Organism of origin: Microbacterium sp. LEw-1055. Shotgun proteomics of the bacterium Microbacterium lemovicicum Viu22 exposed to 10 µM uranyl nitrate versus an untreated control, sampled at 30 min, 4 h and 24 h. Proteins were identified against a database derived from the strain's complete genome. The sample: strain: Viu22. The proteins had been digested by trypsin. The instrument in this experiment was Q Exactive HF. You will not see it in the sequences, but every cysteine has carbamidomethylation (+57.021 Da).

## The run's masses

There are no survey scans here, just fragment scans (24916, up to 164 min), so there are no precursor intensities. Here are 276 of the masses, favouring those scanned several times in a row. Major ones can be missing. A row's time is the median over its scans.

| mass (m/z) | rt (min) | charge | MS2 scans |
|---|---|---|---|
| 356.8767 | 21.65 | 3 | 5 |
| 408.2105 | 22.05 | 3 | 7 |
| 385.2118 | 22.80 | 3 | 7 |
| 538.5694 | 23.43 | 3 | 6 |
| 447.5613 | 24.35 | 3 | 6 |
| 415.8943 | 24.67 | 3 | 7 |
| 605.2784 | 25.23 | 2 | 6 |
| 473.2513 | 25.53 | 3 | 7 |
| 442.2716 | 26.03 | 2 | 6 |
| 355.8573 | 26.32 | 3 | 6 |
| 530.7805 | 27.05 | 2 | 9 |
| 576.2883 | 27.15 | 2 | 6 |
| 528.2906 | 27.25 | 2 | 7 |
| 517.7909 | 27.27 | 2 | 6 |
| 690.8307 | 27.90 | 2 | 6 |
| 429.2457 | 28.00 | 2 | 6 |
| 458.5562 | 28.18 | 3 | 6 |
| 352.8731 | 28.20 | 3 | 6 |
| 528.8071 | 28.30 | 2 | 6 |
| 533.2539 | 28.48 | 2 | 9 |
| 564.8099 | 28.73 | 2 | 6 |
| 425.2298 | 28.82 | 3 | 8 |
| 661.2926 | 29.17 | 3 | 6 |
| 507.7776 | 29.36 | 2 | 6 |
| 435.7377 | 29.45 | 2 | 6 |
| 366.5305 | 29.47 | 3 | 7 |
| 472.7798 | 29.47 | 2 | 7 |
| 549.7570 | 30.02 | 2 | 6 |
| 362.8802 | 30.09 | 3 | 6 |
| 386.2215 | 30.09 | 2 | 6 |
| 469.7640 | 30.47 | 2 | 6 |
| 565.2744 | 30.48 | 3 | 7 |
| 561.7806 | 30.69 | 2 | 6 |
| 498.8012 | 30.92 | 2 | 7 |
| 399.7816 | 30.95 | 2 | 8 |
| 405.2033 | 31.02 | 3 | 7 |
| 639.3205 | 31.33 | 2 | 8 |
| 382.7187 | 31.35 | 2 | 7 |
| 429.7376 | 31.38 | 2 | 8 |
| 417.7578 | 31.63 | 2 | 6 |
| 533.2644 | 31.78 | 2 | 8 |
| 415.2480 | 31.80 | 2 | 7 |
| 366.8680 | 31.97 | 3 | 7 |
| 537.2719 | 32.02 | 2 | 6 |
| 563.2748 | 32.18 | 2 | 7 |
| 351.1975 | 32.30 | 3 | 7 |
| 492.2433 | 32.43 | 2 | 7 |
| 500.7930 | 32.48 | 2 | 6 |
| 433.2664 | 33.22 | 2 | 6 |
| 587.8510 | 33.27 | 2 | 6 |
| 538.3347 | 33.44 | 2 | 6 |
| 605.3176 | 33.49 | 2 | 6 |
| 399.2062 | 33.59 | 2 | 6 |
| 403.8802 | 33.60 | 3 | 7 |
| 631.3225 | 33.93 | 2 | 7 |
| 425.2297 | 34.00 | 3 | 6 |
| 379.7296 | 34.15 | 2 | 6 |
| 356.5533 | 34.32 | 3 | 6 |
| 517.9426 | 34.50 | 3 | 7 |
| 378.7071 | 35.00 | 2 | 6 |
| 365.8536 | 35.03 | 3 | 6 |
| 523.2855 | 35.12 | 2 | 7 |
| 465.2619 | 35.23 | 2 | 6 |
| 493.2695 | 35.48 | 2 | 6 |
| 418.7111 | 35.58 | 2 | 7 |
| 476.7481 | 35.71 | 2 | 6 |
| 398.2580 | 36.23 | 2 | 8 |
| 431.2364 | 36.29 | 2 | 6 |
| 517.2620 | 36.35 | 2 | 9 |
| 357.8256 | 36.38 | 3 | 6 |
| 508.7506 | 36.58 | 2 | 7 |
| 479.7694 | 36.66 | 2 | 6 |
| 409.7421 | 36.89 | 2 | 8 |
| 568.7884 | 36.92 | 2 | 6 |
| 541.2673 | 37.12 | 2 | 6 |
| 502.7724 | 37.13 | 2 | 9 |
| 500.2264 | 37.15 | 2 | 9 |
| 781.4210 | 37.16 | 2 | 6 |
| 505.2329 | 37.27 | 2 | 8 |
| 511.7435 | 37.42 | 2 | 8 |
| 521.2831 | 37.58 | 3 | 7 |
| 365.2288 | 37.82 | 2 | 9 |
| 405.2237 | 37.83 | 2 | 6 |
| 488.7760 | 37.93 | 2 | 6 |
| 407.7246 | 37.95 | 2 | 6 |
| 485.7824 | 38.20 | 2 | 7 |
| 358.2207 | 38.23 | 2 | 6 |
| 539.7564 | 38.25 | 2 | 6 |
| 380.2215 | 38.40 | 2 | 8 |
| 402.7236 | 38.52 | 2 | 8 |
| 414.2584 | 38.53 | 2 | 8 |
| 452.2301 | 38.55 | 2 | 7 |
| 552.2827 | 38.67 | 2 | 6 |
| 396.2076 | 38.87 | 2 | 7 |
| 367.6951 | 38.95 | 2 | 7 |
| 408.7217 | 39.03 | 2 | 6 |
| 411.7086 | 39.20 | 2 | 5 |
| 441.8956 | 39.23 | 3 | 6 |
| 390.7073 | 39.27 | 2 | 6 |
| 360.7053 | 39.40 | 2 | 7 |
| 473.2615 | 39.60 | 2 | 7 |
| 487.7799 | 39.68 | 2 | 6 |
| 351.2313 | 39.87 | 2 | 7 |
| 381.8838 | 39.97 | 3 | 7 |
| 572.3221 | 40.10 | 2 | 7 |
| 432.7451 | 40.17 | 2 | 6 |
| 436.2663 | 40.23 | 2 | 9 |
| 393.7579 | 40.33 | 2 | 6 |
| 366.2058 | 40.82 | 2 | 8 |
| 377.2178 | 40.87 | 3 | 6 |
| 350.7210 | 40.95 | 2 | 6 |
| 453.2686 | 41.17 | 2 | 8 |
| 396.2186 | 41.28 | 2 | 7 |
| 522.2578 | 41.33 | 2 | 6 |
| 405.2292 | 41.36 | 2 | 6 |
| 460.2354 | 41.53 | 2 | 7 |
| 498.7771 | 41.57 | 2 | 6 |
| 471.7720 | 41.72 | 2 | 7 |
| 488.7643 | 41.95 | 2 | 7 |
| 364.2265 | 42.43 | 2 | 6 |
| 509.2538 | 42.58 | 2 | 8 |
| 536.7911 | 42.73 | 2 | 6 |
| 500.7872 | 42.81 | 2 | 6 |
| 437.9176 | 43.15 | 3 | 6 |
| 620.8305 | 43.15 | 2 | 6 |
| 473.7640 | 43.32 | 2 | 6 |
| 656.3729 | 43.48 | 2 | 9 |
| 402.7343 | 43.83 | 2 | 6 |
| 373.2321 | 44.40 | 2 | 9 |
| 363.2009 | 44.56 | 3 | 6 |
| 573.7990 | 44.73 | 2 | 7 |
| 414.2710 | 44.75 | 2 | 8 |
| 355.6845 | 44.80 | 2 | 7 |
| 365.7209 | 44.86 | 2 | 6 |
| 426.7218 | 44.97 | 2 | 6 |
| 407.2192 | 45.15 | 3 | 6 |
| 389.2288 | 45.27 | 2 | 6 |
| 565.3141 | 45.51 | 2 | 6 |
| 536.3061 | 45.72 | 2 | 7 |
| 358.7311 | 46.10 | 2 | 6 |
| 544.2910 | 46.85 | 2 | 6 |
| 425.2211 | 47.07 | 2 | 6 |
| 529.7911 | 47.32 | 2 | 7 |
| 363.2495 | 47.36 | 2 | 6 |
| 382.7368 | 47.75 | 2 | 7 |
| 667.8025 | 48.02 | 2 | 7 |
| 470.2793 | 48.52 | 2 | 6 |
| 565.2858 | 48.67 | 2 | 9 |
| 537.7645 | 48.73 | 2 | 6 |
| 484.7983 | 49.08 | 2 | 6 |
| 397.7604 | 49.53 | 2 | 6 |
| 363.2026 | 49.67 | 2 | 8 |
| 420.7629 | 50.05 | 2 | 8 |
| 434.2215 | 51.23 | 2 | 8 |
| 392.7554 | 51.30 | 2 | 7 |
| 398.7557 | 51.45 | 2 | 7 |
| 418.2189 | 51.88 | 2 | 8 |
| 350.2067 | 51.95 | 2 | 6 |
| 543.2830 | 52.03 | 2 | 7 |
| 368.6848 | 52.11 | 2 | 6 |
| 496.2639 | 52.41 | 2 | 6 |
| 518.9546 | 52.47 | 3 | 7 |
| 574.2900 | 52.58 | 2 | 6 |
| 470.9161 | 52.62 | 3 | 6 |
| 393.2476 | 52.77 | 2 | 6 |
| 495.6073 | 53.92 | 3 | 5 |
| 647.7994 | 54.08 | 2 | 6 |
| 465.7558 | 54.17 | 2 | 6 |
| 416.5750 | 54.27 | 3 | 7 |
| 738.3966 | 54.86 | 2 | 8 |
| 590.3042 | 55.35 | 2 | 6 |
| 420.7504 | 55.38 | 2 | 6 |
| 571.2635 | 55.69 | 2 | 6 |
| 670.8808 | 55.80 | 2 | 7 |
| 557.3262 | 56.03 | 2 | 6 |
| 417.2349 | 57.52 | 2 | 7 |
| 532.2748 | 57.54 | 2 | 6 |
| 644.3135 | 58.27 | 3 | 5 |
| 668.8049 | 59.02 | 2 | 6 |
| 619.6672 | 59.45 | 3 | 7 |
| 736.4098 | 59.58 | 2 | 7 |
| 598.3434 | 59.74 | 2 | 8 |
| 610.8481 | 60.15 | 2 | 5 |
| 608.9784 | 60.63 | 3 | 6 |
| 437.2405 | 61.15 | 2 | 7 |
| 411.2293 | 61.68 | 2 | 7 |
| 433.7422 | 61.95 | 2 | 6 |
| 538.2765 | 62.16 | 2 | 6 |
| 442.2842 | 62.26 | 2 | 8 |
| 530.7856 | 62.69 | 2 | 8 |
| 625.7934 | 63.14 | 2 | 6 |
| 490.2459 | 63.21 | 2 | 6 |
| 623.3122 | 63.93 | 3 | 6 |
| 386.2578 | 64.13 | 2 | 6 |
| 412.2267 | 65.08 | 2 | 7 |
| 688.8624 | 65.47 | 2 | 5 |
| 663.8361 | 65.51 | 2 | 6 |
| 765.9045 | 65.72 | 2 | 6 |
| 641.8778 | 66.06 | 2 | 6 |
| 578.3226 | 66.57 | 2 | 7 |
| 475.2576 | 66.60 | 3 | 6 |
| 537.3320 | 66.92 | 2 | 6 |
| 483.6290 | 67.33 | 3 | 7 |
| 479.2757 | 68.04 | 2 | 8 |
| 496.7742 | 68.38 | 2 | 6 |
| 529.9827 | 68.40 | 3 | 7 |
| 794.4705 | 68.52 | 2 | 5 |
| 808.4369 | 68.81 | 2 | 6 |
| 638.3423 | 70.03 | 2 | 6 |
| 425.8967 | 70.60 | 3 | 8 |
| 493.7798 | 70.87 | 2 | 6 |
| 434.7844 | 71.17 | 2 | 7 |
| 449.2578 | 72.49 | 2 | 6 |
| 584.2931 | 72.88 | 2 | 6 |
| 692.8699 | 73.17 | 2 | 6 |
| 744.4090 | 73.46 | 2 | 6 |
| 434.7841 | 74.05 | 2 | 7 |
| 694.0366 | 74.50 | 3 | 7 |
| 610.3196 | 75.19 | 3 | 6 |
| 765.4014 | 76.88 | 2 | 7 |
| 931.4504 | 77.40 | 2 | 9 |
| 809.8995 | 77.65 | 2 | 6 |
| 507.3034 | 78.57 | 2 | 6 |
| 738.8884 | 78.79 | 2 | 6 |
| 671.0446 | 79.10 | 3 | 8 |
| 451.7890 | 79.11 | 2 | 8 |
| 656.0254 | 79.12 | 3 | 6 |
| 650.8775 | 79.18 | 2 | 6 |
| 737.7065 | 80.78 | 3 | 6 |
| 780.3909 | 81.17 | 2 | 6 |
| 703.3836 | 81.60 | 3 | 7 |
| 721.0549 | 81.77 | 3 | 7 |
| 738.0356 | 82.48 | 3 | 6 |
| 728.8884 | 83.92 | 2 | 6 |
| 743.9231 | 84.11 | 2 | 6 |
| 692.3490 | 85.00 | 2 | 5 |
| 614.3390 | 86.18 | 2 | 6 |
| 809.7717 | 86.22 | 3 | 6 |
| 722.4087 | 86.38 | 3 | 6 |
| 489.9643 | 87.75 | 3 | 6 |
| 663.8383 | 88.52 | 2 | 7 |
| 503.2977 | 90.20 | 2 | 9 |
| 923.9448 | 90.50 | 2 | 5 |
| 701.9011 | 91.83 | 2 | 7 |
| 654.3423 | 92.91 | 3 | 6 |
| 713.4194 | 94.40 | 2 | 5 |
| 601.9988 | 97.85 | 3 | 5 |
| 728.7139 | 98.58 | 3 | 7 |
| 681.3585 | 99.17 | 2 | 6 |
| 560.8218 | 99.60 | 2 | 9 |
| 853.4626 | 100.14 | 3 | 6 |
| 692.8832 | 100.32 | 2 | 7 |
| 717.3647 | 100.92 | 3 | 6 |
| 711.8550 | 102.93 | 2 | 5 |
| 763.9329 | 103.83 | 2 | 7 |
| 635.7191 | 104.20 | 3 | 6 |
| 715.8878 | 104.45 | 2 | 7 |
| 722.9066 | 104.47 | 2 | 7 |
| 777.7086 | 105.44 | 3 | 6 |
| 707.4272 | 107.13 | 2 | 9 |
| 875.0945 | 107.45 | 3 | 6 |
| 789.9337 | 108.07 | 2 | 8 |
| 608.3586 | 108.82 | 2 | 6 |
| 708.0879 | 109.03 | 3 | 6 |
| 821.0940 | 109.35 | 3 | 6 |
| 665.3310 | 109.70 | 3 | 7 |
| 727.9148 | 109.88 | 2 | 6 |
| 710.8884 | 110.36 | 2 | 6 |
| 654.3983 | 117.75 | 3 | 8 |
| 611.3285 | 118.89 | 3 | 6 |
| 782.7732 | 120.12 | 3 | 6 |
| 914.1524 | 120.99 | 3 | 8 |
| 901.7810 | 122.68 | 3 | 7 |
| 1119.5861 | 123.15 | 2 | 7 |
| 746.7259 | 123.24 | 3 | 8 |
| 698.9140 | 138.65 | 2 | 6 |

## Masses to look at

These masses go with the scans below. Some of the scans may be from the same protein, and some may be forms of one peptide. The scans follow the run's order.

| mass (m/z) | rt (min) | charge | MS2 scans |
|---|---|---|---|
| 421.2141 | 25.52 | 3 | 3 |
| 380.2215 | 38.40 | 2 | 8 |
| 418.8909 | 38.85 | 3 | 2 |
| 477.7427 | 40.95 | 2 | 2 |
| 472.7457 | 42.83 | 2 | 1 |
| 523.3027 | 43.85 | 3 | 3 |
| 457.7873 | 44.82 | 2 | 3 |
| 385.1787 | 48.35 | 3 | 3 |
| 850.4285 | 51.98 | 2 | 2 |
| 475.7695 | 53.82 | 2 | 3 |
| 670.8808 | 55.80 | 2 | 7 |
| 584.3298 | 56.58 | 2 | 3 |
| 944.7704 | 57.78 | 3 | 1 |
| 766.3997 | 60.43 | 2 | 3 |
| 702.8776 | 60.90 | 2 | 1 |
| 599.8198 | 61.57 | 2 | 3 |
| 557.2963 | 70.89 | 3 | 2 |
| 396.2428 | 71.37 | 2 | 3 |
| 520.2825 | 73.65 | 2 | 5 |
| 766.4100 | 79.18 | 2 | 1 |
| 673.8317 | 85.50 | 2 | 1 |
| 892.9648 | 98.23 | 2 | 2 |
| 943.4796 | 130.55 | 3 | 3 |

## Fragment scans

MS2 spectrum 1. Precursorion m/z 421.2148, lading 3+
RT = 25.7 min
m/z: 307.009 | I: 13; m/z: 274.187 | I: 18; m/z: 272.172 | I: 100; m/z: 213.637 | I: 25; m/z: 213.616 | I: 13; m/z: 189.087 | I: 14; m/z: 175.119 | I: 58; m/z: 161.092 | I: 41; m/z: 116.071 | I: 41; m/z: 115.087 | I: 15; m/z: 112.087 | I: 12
Assignments: 272.172 (y2), 175.119 (y1), 161.092 (a2), 189.087 (b2), 112.087 (imm(R-17))
Candidates:
* TSTGRPNFEPR: probable

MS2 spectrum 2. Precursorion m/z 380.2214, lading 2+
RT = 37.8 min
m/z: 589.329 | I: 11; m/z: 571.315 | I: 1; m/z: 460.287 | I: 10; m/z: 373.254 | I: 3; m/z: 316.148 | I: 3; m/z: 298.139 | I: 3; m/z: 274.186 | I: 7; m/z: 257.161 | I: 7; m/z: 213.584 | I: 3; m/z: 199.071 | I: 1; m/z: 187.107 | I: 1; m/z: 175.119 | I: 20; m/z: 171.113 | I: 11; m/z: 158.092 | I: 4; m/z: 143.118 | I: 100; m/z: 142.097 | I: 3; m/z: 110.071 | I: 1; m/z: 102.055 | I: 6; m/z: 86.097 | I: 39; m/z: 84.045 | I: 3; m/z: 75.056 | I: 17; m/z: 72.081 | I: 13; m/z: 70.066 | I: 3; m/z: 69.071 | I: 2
Assignments: 143.118 (a2), 86.097 (imm(L/I)), 175.119 (y1), 72.081 (imm(V)), 589.329 (y5), 171.113 (b2), 460.287 (y4), 274.186 (y2), 257.161 (y2-17), 102.055 (imm(E)), 158.092 (y1-17), 298.139 (internal ESV-18), 84.045 (imm(E-18)), 373.254 (y3), 316.148 (internal ESV), 571.315 (y5-18), 187.107 (internal SV)
Candidates:
* GIESVVR: probable

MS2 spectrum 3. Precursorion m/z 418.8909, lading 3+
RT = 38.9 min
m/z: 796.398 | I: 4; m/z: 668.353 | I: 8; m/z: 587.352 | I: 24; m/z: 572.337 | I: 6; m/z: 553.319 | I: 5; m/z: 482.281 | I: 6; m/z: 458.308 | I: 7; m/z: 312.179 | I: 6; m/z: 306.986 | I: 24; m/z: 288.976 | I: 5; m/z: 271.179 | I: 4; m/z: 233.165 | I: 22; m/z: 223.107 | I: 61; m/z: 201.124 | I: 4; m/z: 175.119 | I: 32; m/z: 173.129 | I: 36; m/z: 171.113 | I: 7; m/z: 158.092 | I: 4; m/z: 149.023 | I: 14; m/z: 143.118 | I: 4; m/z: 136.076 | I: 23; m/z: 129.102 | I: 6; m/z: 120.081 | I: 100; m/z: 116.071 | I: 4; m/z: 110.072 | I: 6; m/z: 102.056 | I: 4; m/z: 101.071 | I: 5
Assignments: 120.081 (imm(F)), 175.119 (y1), 233.165 (a2), 668.353 (y6), 171.113 (internal AV), 110.072 (imm(H)), 482.281 (y4), 312.179 (y2), 101.071 (imm(Q)), 553.319 (y5), 143.118 (internal AV-28), 158.092 (y1-17), 796.398 (y7)
Candidates:
* FLPTQDAAVHR: confident

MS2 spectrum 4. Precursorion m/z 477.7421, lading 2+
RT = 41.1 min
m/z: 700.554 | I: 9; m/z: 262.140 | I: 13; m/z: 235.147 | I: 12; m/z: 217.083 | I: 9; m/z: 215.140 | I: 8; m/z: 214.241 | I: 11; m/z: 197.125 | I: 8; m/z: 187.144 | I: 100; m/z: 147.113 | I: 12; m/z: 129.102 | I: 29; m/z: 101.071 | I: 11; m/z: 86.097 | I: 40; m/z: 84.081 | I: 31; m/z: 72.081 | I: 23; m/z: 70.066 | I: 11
Assignments: 187.144 (a2), 86.097 (imm(L/I)), 84.081 (imm(K-17)), 129.102 (y1-18), 72.081 (imm(V)), 262.140 (y2), 147.113 (y1), 217.083 (internal TD), 215.140 (b2), 197.125 (b2-18)
Candidates:
* TLTDVYDK: likely

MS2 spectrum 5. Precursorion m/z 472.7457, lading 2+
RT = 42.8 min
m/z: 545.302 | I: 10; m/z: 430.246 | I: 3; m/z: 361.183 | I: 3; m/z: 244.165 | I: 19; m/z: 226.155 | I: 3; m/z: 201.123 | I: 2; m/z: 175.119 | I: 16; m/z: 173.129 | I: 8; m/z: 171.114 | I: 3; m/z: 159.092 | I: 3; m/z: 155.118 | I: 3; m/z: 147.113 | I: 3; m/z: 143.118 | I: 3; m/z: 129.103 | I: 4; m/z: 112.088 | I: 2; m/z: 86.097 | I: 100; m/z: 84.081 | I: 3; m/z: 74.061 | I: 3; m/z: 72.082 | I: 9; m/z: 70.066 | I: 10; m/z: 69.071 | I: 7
Assignments: 86.097 (imm(L/I)), 244.165 (y2), 70.066 (imm(P)), 129.103 (y1-18), 171.114 (b2), 159.092 (imm(W)), 147.113 (y1), 84.081 (imm(K-17)), 430.246 (y3), 74.061 (imm(T)), 143.118 (a2), 226.155 (y2-18)
Candidates:
* IGNTEWPK: confident

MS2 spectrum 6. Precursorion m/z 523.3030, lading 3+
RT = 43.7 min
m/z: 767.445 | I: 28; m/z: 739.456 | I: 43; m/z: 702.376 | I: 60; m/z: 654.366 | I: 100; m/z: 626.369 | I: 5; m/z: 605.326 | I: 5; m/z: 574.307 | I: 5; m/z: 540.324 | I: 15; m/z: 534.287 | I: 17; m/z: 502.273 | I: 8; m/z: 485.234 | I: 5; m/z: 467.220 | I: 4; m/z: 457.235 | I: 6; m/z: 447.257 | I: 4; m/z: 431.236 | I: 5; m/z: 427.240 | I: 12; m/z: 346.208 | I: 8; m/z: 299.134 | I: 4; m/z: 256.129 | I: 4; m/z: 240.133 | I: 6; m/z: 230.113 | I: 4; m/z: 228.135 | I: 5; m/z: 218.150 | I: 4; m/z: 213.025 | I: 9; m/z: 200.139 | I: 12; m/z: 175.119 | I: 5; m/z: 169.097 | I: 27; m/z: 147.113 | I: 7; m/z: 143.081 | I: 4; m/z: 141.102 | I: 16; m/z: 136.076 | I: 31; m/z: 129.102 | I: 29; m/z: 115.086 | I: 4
Assignments: 654.366 (b7), 702.376 (y8), 739.456 (a8), 129.102 (y1-18), 767.445 (b8), 169.097 (internal PA), 534.287 (y6), 141.102 (internal PA-28), 540.324 (b6), 427.240 (b5), 200.139 (y2-18), 346.208 (y4), 147.113 (y1), 626.369 (a7), 485.234 (internal PASTGA), 228.135 (internal IN), 605.326 (y7), 256.129 (internal PAS), 143.081 (internal AA), 218.150 (y2), 447.257 (y5), 230.113 (internal TGA), 115.086 (internal AA-28)
Candidates:
* ARGAAINIVPASTGAAK: confident

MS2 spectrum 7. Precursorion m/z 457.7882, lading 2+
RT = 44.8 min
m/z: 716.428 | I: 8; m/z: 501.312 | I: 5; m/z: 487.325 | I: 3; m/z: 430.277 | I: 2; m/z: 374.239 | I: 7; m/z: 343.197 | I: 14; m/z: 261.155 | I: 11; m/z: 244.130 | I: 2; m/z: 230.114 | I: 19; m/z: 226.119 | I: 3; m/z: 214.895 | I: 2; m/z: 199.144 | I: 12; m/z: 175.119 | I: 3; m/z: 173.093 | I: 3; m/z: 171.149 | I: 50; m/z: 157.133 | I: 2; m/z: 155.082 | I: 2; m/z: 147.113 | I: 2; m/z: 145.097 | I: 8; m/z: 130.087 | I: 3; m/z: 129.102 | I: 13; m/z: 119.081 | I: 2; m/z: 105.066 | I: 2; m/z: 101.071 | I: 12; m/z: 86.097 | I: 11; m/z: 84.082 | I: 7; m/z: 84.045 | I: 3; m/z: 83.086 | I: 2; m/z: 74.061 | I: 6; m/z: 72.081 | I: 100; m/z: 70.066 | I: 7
Assignments: 72.081 (imm(V)), 171.149 (a2), 230.114 (internal TQ), 343.197 (internal TQL), 129.102 (y1-18), 101.071 (imm(Q)), 199.144 (b2), 86.097 (imm(L/I)), 261.155 (y2), 716.428 (y6), 374.239 (y3), 84.082 (imm(K-17)), 74.061 (imm(T)), 84.045 (imm(Q-17)), 487.325 (y4), 130.087 (y1-17), 147.113 (y1), 244.130 (y2-17)
Candidates:
* VVTQLLNK: confident

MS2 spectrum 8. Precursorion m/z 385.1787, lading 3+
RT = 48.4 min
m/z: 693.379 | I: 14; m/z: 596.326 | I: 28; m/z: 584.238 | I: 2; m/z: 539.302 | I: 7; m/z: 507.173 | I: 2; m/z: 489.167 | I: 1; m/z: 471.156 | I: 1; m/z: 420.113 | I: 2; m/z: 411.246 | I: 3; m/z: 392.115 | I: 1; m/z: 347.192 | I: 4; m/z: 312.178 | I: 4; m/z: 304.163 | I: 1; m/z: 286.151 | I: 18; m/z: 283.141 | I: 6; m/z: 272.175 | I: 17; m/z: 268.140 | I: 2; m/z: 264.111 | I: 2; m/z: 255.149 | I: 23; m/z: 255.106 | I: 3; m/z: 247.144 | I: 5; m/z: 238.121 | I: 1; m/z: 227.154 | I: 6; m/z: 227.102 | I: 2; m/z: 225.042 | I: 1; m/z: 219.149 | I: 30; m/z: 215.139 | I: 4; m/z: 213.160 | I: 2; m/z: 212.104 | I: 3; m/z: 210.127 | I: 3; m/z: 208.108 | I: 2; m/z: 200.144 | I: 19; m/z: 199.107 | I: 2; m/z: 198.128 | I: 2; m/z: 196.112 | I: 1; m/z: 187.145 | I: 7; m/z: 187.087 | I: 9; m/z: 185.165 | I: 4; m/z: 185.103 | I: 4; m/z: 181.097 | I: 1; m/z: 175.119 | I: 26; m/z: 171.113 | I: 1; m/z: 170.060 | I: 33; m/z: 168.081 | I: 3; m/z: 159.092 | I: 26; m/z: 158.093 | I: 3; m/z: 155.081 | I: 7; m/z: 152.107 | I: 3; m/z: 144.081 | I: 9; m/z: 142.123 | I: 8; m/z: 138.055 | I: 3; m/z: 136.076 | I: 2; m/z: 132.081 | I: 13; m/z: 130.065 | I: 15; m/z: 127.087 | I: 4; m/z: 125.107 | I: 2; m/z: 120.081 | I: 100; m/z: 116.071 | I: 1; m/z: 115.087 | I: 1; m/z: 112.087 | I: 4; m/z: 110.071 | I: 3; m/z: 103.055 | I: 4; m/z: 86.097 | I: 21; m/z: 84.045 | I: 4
Assignments: no ion series assigned
Candidates: no peptide assigned

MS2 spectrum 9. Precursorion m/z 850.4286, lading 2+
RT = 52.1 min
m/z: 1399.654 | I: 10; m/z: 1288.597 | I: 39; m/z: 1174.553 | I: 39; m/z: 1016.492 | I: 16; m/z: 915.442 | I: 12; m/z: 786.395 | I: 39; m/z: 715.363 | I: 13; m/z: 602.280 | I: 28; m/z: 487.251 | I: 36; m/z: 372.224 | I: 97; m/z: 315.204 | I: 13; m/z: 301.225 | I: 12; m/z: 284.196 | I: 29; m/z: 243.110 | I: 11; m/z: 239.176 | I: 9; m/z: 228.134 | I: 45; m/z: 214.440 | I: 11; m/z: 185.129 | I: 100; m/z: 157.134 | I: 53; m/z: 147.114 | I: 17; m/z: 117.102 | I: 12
Assignments: 185.129 (b2), 372.224 (y4), 157.134 (a2), 228.134 (internal VQ), 1174.553 (y12), 1288.597 (y13), 786.395 (y8), 487.251 (y5), 284.196 (b3), 602.280 (y6), 147.114 (y1), 1016.492 (y10), 315.204 (y3), 715.363 (y7), 915.442 (y9), 243.110 (internal QN), 1399.654 (y14-17)
Candidates:
* LAVQNGTTEALDDGPAK: confident

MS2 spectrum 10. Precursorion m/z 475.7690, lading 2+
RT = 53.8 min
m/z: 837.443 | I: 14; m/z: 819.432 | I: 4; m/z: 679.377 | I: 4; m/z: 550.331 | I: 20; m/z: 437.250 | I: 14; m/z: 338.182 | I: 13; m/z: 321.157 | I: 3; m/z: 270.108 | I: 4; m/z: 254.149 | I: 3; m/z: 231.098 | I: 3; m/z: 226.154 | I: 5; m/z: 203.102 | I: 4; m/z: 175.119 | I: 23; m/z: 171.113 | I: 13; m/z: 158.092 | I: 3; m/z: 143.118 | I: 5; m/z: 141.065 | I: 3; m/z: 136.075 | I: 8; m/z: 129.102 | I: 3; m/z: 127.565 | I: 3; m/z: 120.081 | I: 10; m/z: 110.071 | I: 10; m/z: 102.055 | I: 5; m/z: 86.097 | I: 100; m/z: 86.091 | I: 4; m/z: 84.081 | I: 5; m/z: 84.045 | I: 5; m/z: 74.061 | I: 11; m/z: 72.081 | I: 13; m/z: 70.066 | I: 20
Assignments: 86.097 (imm(L/I)), 175.119 (y1), 550.331 (y4), 437.250 (y3), 837.443 (y7), 171.113 (b2), 338.182 (y2), 72.081 (imm(V)), 74.061 (imm(T)), 136.075 (imm(Y)), 102.055 (imm(E)), 84.045 (imm(E-18)), 143.118 (a2), 819.432 (y7-18), 203.102 (internal TE-28), 679.377 (y5), 231.098 (internal TE), 321.157 (y2-17), 158.092 (y1-17), 254.149 (b3-18)
Candidates:
* LGTELVYR: probable
* IGTEIVYR: unlikely

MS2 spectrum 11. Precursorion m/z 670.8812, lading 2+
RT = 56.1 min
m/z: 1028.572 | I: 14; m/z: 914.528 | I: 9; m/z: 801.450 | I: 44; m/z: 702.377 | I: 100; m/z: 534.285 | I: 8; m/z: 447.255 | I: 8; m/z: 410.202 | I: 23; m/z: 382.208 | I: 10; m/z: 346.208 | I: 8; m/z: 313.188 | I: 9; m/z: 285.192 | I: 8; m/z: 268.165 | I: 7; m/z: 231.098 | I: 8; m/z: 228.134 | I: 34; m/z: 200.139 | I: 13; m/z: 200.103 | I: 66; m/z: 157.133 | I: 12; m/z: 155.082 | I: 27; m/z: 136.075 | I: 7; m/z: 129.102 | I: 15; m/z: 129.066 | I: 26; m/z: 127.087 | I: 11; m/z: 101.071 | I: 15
Compared with scan 6, this peptide measures about 227.14 Da lighter. Recurring here: that scan's y4, y5, y6 and y8. Shifted by that mass: scan 6's b5 to 200.103 (b3 here), b6 to 313.188 (b4 here).
Assignments: 702.377 (y8), 200.103 (b3), 801.450 (y9), 228.134 (internal IN), 129.066 (b2), 410.202 (b5-17), 129.102 (y1-18), 101.071 (a2), 1028.572 (y11), 200.139 (y2-18), 313.188 (b4), 914.528 (y10), 534.285 (y6), 285.192 (a4), 346.208 (y4), 447.255 (y5), 268.165 (internal VPA)
Candidates:
* GAAINIVPASTGAAK: confident

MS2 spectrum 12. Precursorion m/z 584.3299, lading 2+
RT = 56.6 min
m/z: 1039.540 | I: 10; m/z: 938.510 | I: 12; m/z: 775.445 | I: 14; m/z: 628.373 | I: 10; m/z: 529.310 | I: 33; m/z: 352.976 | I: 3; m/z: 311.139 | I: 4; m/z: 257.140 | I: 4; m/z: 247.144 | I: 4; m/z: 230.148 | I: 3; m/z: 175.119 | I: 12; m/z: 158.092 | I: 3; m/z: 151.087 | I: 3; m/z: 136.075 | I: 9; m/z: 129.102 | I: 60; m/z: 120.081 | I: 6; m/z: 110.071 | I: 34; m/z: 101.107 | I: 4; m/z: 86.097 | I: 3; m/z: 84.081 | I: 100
Assignments: 84.081 (imm(K-17)), 529.310 (y5), 775.445 (y7), 938.510 (y8), 175.119 (y1), 1039.540 (y9), 628.373 (y6), 136.075 (imm(Y)), 120.081 (imm(F)), 101.107 (a1), 230.148 (b2), 158.092 (y1-17), 86.097 (imm(L/I))
Candidates:
* KTYFVPSLGR: confident

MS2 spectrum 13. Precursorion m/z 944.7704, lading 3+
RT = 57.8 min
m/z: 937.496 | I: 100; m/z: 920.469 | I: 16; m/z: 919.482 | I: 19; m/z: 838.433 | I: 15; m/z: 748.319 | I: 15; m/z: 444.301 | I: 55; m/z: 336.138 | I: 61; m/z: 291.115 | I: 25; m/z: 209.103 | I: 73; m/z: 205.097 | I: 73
Assignments: 937.496 (y8), 209.103 (internal AH), 205.097 (b2), 336.138 (b3), 444.301 (y3), 919.482 (y8-18), 920.469 (y8-17)
Candidates:
* GFMMTAHAYTADQNLQDGPHSDLRR: possible

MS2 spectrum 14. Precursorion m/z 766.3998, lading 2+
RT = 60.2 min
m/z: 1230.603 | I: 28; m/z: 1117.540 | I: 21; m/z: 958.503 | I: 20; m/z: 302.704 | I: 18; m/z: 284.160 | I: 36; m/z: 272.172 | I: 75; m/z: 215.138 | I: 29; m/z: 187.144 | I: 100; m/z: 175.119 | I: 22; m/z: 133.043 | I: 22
Assignments: 187.144 (a2), 272.172 (y2), 284.160 (b3-18), 215.138 (b2), 133.043 (imm(C(cam))), 175.119 (y1), 1117.540 (y10)
Candidates:
* TLSICNTQGATIPR: probable

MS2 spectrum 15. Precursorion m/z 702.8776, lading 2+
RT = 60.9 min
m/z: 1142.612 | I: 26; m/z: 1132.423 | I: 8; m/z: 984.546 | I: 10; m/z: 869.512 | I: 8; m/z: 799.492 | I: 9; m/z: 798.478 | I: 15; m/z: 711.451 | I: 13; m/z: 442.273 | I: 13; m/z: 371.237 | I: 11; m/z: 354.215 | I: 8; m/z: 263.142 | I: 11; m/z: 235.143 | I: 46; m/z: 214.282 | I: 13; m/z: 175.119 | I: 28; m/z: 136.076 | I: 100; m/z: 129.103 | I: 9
Assignments: 136.076 (imm(Y)), 235.143 (a2), 175.119 (y1), 1142.612 (y12), 798.478 (y8), 442.273 (y4), 711.451 (y7), 371.237 (y3), 263.142 (b2), 984.546 (y10), 869.512 (y9), 354.215 (y3-17)
Candidates:
* VYSADASGIVAPVR: confident

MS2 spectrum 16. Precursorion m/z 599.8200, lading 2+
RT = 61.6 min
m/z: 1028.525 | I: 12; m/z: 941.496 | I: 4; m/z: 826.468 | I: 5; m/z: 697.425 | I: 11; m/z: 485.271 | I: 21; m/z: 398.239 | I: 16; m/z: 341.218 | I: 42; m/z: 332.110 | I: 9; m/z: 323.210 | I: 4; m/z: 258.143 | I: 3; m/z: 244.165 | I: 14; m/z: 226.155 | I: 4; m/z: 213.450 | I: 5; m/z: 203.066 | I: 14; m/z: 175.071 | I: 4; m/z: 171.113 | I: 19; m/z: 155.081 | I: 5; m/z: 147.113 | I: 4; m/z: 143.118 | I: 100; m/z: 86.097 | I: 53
Assignments: 143.118 (a2), 86.097 (imm(L/I)), 341.218 (y3), 485.271 (y5), 171.113 (b2), 398.239 (y4), 244.165 (y2), 203.066 (internal SD), 1028.525 (y10), 697.425 (y7), 332.110 (internal SDE), 826.468 (y8), 155.081 (internal GP), 147.113 (y1), 941.496 (y9), 226.155 (y2-18), 175.071 (internal SD-28), 323.210 (y3-18), 258.143 (b3)
Candidates:
* GLSDEVLSGPPK: confident

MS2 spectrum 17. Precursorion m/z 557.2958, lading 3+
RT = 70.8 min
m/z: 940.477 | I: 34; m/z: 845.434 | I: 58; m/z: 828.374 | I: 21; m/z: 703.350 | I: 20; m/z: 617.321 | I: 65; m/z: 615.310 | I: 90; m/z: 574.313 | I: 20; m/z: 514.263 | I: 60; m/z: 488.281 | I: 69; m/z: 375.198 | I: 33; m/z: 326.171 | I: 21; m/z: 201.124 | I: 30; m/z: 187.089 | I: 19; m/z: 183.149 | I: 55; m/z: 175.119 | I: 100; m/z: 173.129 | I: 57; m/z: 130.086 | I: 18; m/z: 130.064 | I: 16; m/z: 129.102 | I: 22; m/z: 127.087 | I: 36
Assignments: 175.119 (y1), 615.310 (b5), 488.281 (y4), 617.321 (y5), 514.263 (b4), 845.434 (y7), 127.087 (b2-17^2+), 940.477 (b8), 375.198 (y3), 326.171 (internal PID)
Candidates:
* LREDTPIDLEIAER: confident

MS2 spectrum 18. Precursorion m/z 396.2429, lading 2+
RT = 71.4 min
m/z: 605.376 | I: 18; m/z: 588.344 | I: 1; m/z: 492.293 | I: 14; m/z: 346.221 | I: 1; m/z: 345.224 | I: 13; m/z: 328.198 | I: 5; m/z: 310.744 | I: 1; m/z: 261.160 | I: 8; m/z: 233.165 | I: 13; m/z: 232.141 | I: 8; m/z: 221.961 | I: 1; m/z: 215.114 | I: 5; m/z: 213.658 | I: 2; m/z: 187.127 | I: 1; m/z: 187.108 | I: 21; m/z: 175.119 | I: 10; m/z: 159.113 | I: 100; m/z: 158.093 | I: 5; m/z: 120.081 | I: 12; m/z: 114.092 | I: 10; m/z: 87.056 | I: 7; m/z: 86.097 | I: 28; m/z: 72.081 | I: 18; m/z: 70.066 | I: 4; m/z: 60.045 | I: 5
Assignments: 159.113 (a2), 86.097 (imm(L/I)), 187.108 (b2), 605.376 (y5), 72.081 (imm(V)), 492.293 (y4), 345.224 (y3), 233.165 (internal LF-28), 120.081 (imm(F)), 175.119 (y1), 261.160 (internal LF), 232.141 (y2), 215.114 (y2-17), 158.093 (y1-17), 60.045 (a1), 328.198 (y3-17)
Candidates:
* SVLFLGR: confident

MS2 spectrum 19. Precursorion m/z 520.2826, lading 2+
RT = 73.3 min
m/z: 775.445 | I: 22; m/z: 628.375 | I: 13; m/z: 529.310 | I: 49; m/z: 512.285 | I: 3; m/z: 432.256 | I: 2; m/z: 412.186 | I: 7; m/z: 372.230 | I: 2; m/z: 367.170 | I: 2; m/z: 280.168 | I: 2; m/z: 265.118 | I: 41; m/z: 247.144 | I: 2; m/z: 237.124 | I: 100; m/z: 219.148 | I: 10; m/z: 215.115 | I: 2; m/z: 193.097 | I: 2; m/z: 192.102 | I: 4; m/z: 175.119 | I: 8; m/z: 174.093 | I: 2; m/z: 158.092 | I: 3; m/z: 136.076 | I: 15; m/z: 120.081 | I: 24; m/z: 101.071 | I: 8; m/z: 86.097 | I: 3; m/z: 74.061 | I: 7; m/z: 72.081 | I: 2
Relative to scan 12, the neutral mass is about 128.09 Da lighter. The peaks in common include scan 12's y1, y5, y6 and y7.
Assignments: 237.124 (a2), 529.310 (y5), 265.118 (b2), 120.081 (imm(F)), 775.445 (y7), 136.076 (imm(Y)), 628.375 (y6), 219.148 (internal FV-28), 175.119 (y1), 412.186 (b3), 74.061 (a1), 512.285 (y5-17), 158.092 (y1-17), 86.097 (imm(L/I)), 72.081 (imm(V)), 247.144 (internal FV), 432.256 (y4), 215.115 (y2-17)
Candidates:
* TYFVPSLGR: confident

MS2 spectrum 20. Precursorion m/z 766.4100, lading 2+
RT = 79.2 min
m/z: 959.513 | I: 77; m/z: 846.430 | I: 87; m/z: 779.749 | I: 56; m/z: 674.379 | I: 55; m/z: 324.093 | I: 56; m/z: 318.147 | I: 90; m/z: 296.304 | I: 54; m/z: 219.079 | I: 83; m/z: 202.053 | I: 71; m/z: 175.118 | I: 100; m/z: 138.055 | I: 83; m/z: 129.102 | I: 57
Assignments: 175.118 (y1), 318.147 (b3), 846.430 (y8), 219.079 (b2), 959.513 (y9), 674.379 (y6)
Candidates:
* AM[Oxidation]VAALLGDTPSTLR: probable

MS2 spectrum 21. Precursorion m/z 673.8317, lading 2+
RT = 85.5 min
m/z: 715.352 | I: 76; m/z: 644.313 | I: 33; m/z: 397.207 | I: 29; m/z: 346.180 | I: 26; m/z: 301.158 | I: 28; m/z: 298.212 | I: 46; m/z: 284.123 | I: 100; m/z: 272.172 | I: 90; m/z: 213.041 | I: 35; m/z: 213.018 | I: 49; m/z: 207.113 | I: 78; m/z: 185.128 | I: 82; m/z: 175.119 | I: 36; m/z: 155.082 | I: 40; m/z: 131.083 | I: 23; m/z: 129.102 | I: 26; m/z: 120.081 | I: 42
Assignments: 284.123 (internal PGE), 272.172 (y2), 185.128 (internal IA), 207.113 (a2), 715.352 (y6), 120.081 (imm(F)), 155.082 (internal PG), 175.119 (y1), 644.313 (y5), 397.207 (internal PGEI)
Candidates:
* SFPGEIAGWEPR via the M+1 peak: likely

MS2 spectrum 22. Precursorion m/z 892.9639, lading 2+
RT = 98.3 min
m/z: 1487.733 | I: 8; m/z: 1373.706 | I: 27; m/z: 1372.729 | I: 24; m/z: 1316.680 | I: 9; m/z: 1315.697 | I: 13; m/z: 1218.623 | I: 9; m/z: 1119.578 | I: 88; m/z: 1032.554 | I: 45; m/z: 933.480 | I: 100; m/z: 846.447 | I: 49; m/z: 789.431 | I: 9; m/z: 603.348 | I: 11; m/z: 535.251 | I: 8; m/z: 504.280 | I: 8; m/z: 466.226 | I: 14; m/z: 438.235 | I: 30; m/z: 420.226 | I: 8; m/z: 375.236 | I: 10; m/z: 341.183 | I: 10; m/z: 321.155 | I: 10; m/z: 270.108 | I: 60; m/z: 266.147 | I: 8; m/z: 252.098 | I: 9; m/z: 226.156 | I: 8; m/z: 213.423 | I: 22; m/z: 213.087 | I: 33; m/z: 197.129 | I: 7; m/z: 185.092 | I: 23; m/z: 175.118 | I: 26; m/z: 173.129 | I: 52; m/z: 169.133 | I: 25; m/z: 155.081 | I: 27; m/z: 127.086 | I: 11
Assignments: 933.480 (y8), 1119.578 (y10), 270.108 (internal PDG), 173.129 (a2), 846.447 (y7), 1032.554 (y9), 213.087 (internal PD), 155.081 (internal GP), 175.118 (y1), 169.133 (internal PV-28), 1372.729 (y13), 185.092 (internal PD-28), 1315.697 (y12), 603.348 (y5), 127.086 (internal GP-28), 375.236 (y3), 341.183 (internal GPVS), 789.431 (y6), 1487.733 (y14), 504.280 (y4), 197.129 (internal PV)
Candidates:
* SLPDGPVSVSGWVETVR: confident

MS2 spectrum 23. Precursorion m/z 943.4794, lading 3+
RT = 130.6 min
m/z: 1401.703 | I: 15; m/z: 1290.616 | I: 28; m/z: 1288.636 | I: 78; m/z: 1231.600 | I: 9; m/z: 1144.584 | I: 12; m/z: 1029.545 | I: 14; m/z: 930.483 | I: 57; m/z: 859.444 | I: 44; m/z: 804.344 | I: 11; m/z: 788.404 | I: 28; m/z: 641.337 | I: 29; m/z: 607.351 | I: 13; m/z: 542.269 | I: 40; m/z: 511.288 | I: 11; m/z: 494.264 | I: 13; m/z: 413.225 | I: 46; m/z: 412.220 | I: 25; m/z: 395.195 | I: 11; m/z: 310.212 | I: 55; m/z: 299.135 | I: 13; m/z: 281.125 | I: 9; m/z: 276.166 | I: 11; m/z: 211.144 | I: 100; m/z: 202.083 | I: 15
Assignments: 211.144 (internal PL), 1288.636 (y12), 930.483 (y8), 310.212 (internal PLV), 413.225 (y3), 859.444 (y7), 542.269 (y4), 641.337 (y5), 788.404 (y6), 412.220 (b4), 1401.703 (y13), 202.083 (b2), 1029.545 (y9), 494.264 (b5-17), 299.135 (b3), 607.351 (b6-17), 1144.584 (y10), 395.195 (b4-17), 276.166 (y2), 511.288 (b5), 281.125 (b3-18), 1231.600 (y11)
Candidates:
* NSPLVIGLGEGENFLGSDVAAFVEHTR: confident

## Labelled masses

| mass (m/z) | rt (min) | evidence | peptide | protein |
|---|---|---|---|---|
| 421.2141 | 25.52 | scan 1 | TSTGRPNFEPR | - |
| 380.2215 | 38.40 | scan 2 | GIESVVR | rpmB |
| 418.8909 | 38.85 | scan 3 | FLPTQDAAVHR | - |
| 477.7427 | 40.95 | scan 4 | TLTDVYDK (uncertain) | - |
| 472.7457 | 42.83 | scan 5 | IGNTEWPK | aroC |
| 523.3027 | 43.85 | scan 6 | ARGAAINIVPASTGAAK | Glyceraldehyde-3-phosphate dehydrogenase (A0A147F0M0) |
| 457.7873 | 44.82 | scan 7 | VVTQLLNK | - |
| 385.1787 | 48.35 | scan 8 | not assigned | - |
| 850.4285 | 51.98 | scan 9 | LAVQNGTTEALDDGPAK | - |
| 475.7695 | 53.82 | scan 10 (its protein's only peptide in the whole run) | LGTELVYR | Glycosyltransferase (A0AAD3ZZV8) (rests on one peptide) |
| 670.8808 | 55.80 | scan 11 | GAAINIVPASTGAAK | Glyceraldehyde-3-phosphate dehydrogenase (A0A147F0M0) |
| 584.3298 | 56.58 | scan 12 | KTYFVPSLGR | rpmB |
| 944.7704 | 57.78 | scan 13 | GFMMTAHAYTADQNLQDGPHSDLRR (uncertain) | Glyceraldehyde-3-phosphate dehydrogenase (A0A147F0M0), if the peptide is right |
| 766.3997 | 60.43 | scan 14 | TLSICNTQGATIPR | Glutamine--fructose-6-phosphate aminotransferase [isomerizing] (A0A4Y3QIX3) |
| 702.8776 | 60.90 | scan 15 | VYSADASGIVAPVR | - |
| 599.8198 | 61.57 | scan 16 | GLSDEVLSGPPK | - |
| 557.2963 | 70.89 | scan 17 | LREDTPIDLEIAER | - |
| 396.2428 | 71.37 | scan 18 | SVLFLGR | Glutamine--fructose-6-phosphate aminotransferase [isomerizing] (A0A4Y3QIX3) |
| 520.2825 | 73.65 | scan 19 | TYFVPSLGR | rpmB |
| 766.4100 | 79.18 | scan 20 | AM[Oxidation]VAALLGDTPSTLR | - |
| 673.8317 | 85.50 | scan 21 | SFPGEIAGWEPR via the M+1 peak (uncertain) | - |
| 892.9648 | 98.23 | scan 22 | SLPDGPVSVSGWVETVR | - |
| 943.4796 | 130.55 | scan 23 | NSPLVIGLGEGENFLGSDVAAFVEHTR | Glutamine--fructose-6-phosphate aminotransferase [isomerizing] (A0A4Y3QIX3) |

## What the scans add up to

- Scans 2, 12 and 19: 3 peptides of Large ribosomal subunit protein bL28 (rpmB, A0A2K2XPU5, Microbacterium testaceum). These scans cover residues 36-45 and 63-69 of its 78 residues.
- Scans 6 and 11: 2 peptides of Glyceraldehyde-3-phosphate dehydrogenase (NS220_03895, A0A147F0M0, Microbacterium testaceum). These scans cover residues 199-215 of its 336 residues. Scan 13 may belong here too.
- Scans 14, 18 and 23: 3 peptides of Glutamine--fructose-6-phosphate aminotransferase [isomerizing] (glmS_1, A0A4Y3QIX3, Microbacterium testaceum). These scans cover residues 179-205, 372-385 and 470-476 of its 616 residues.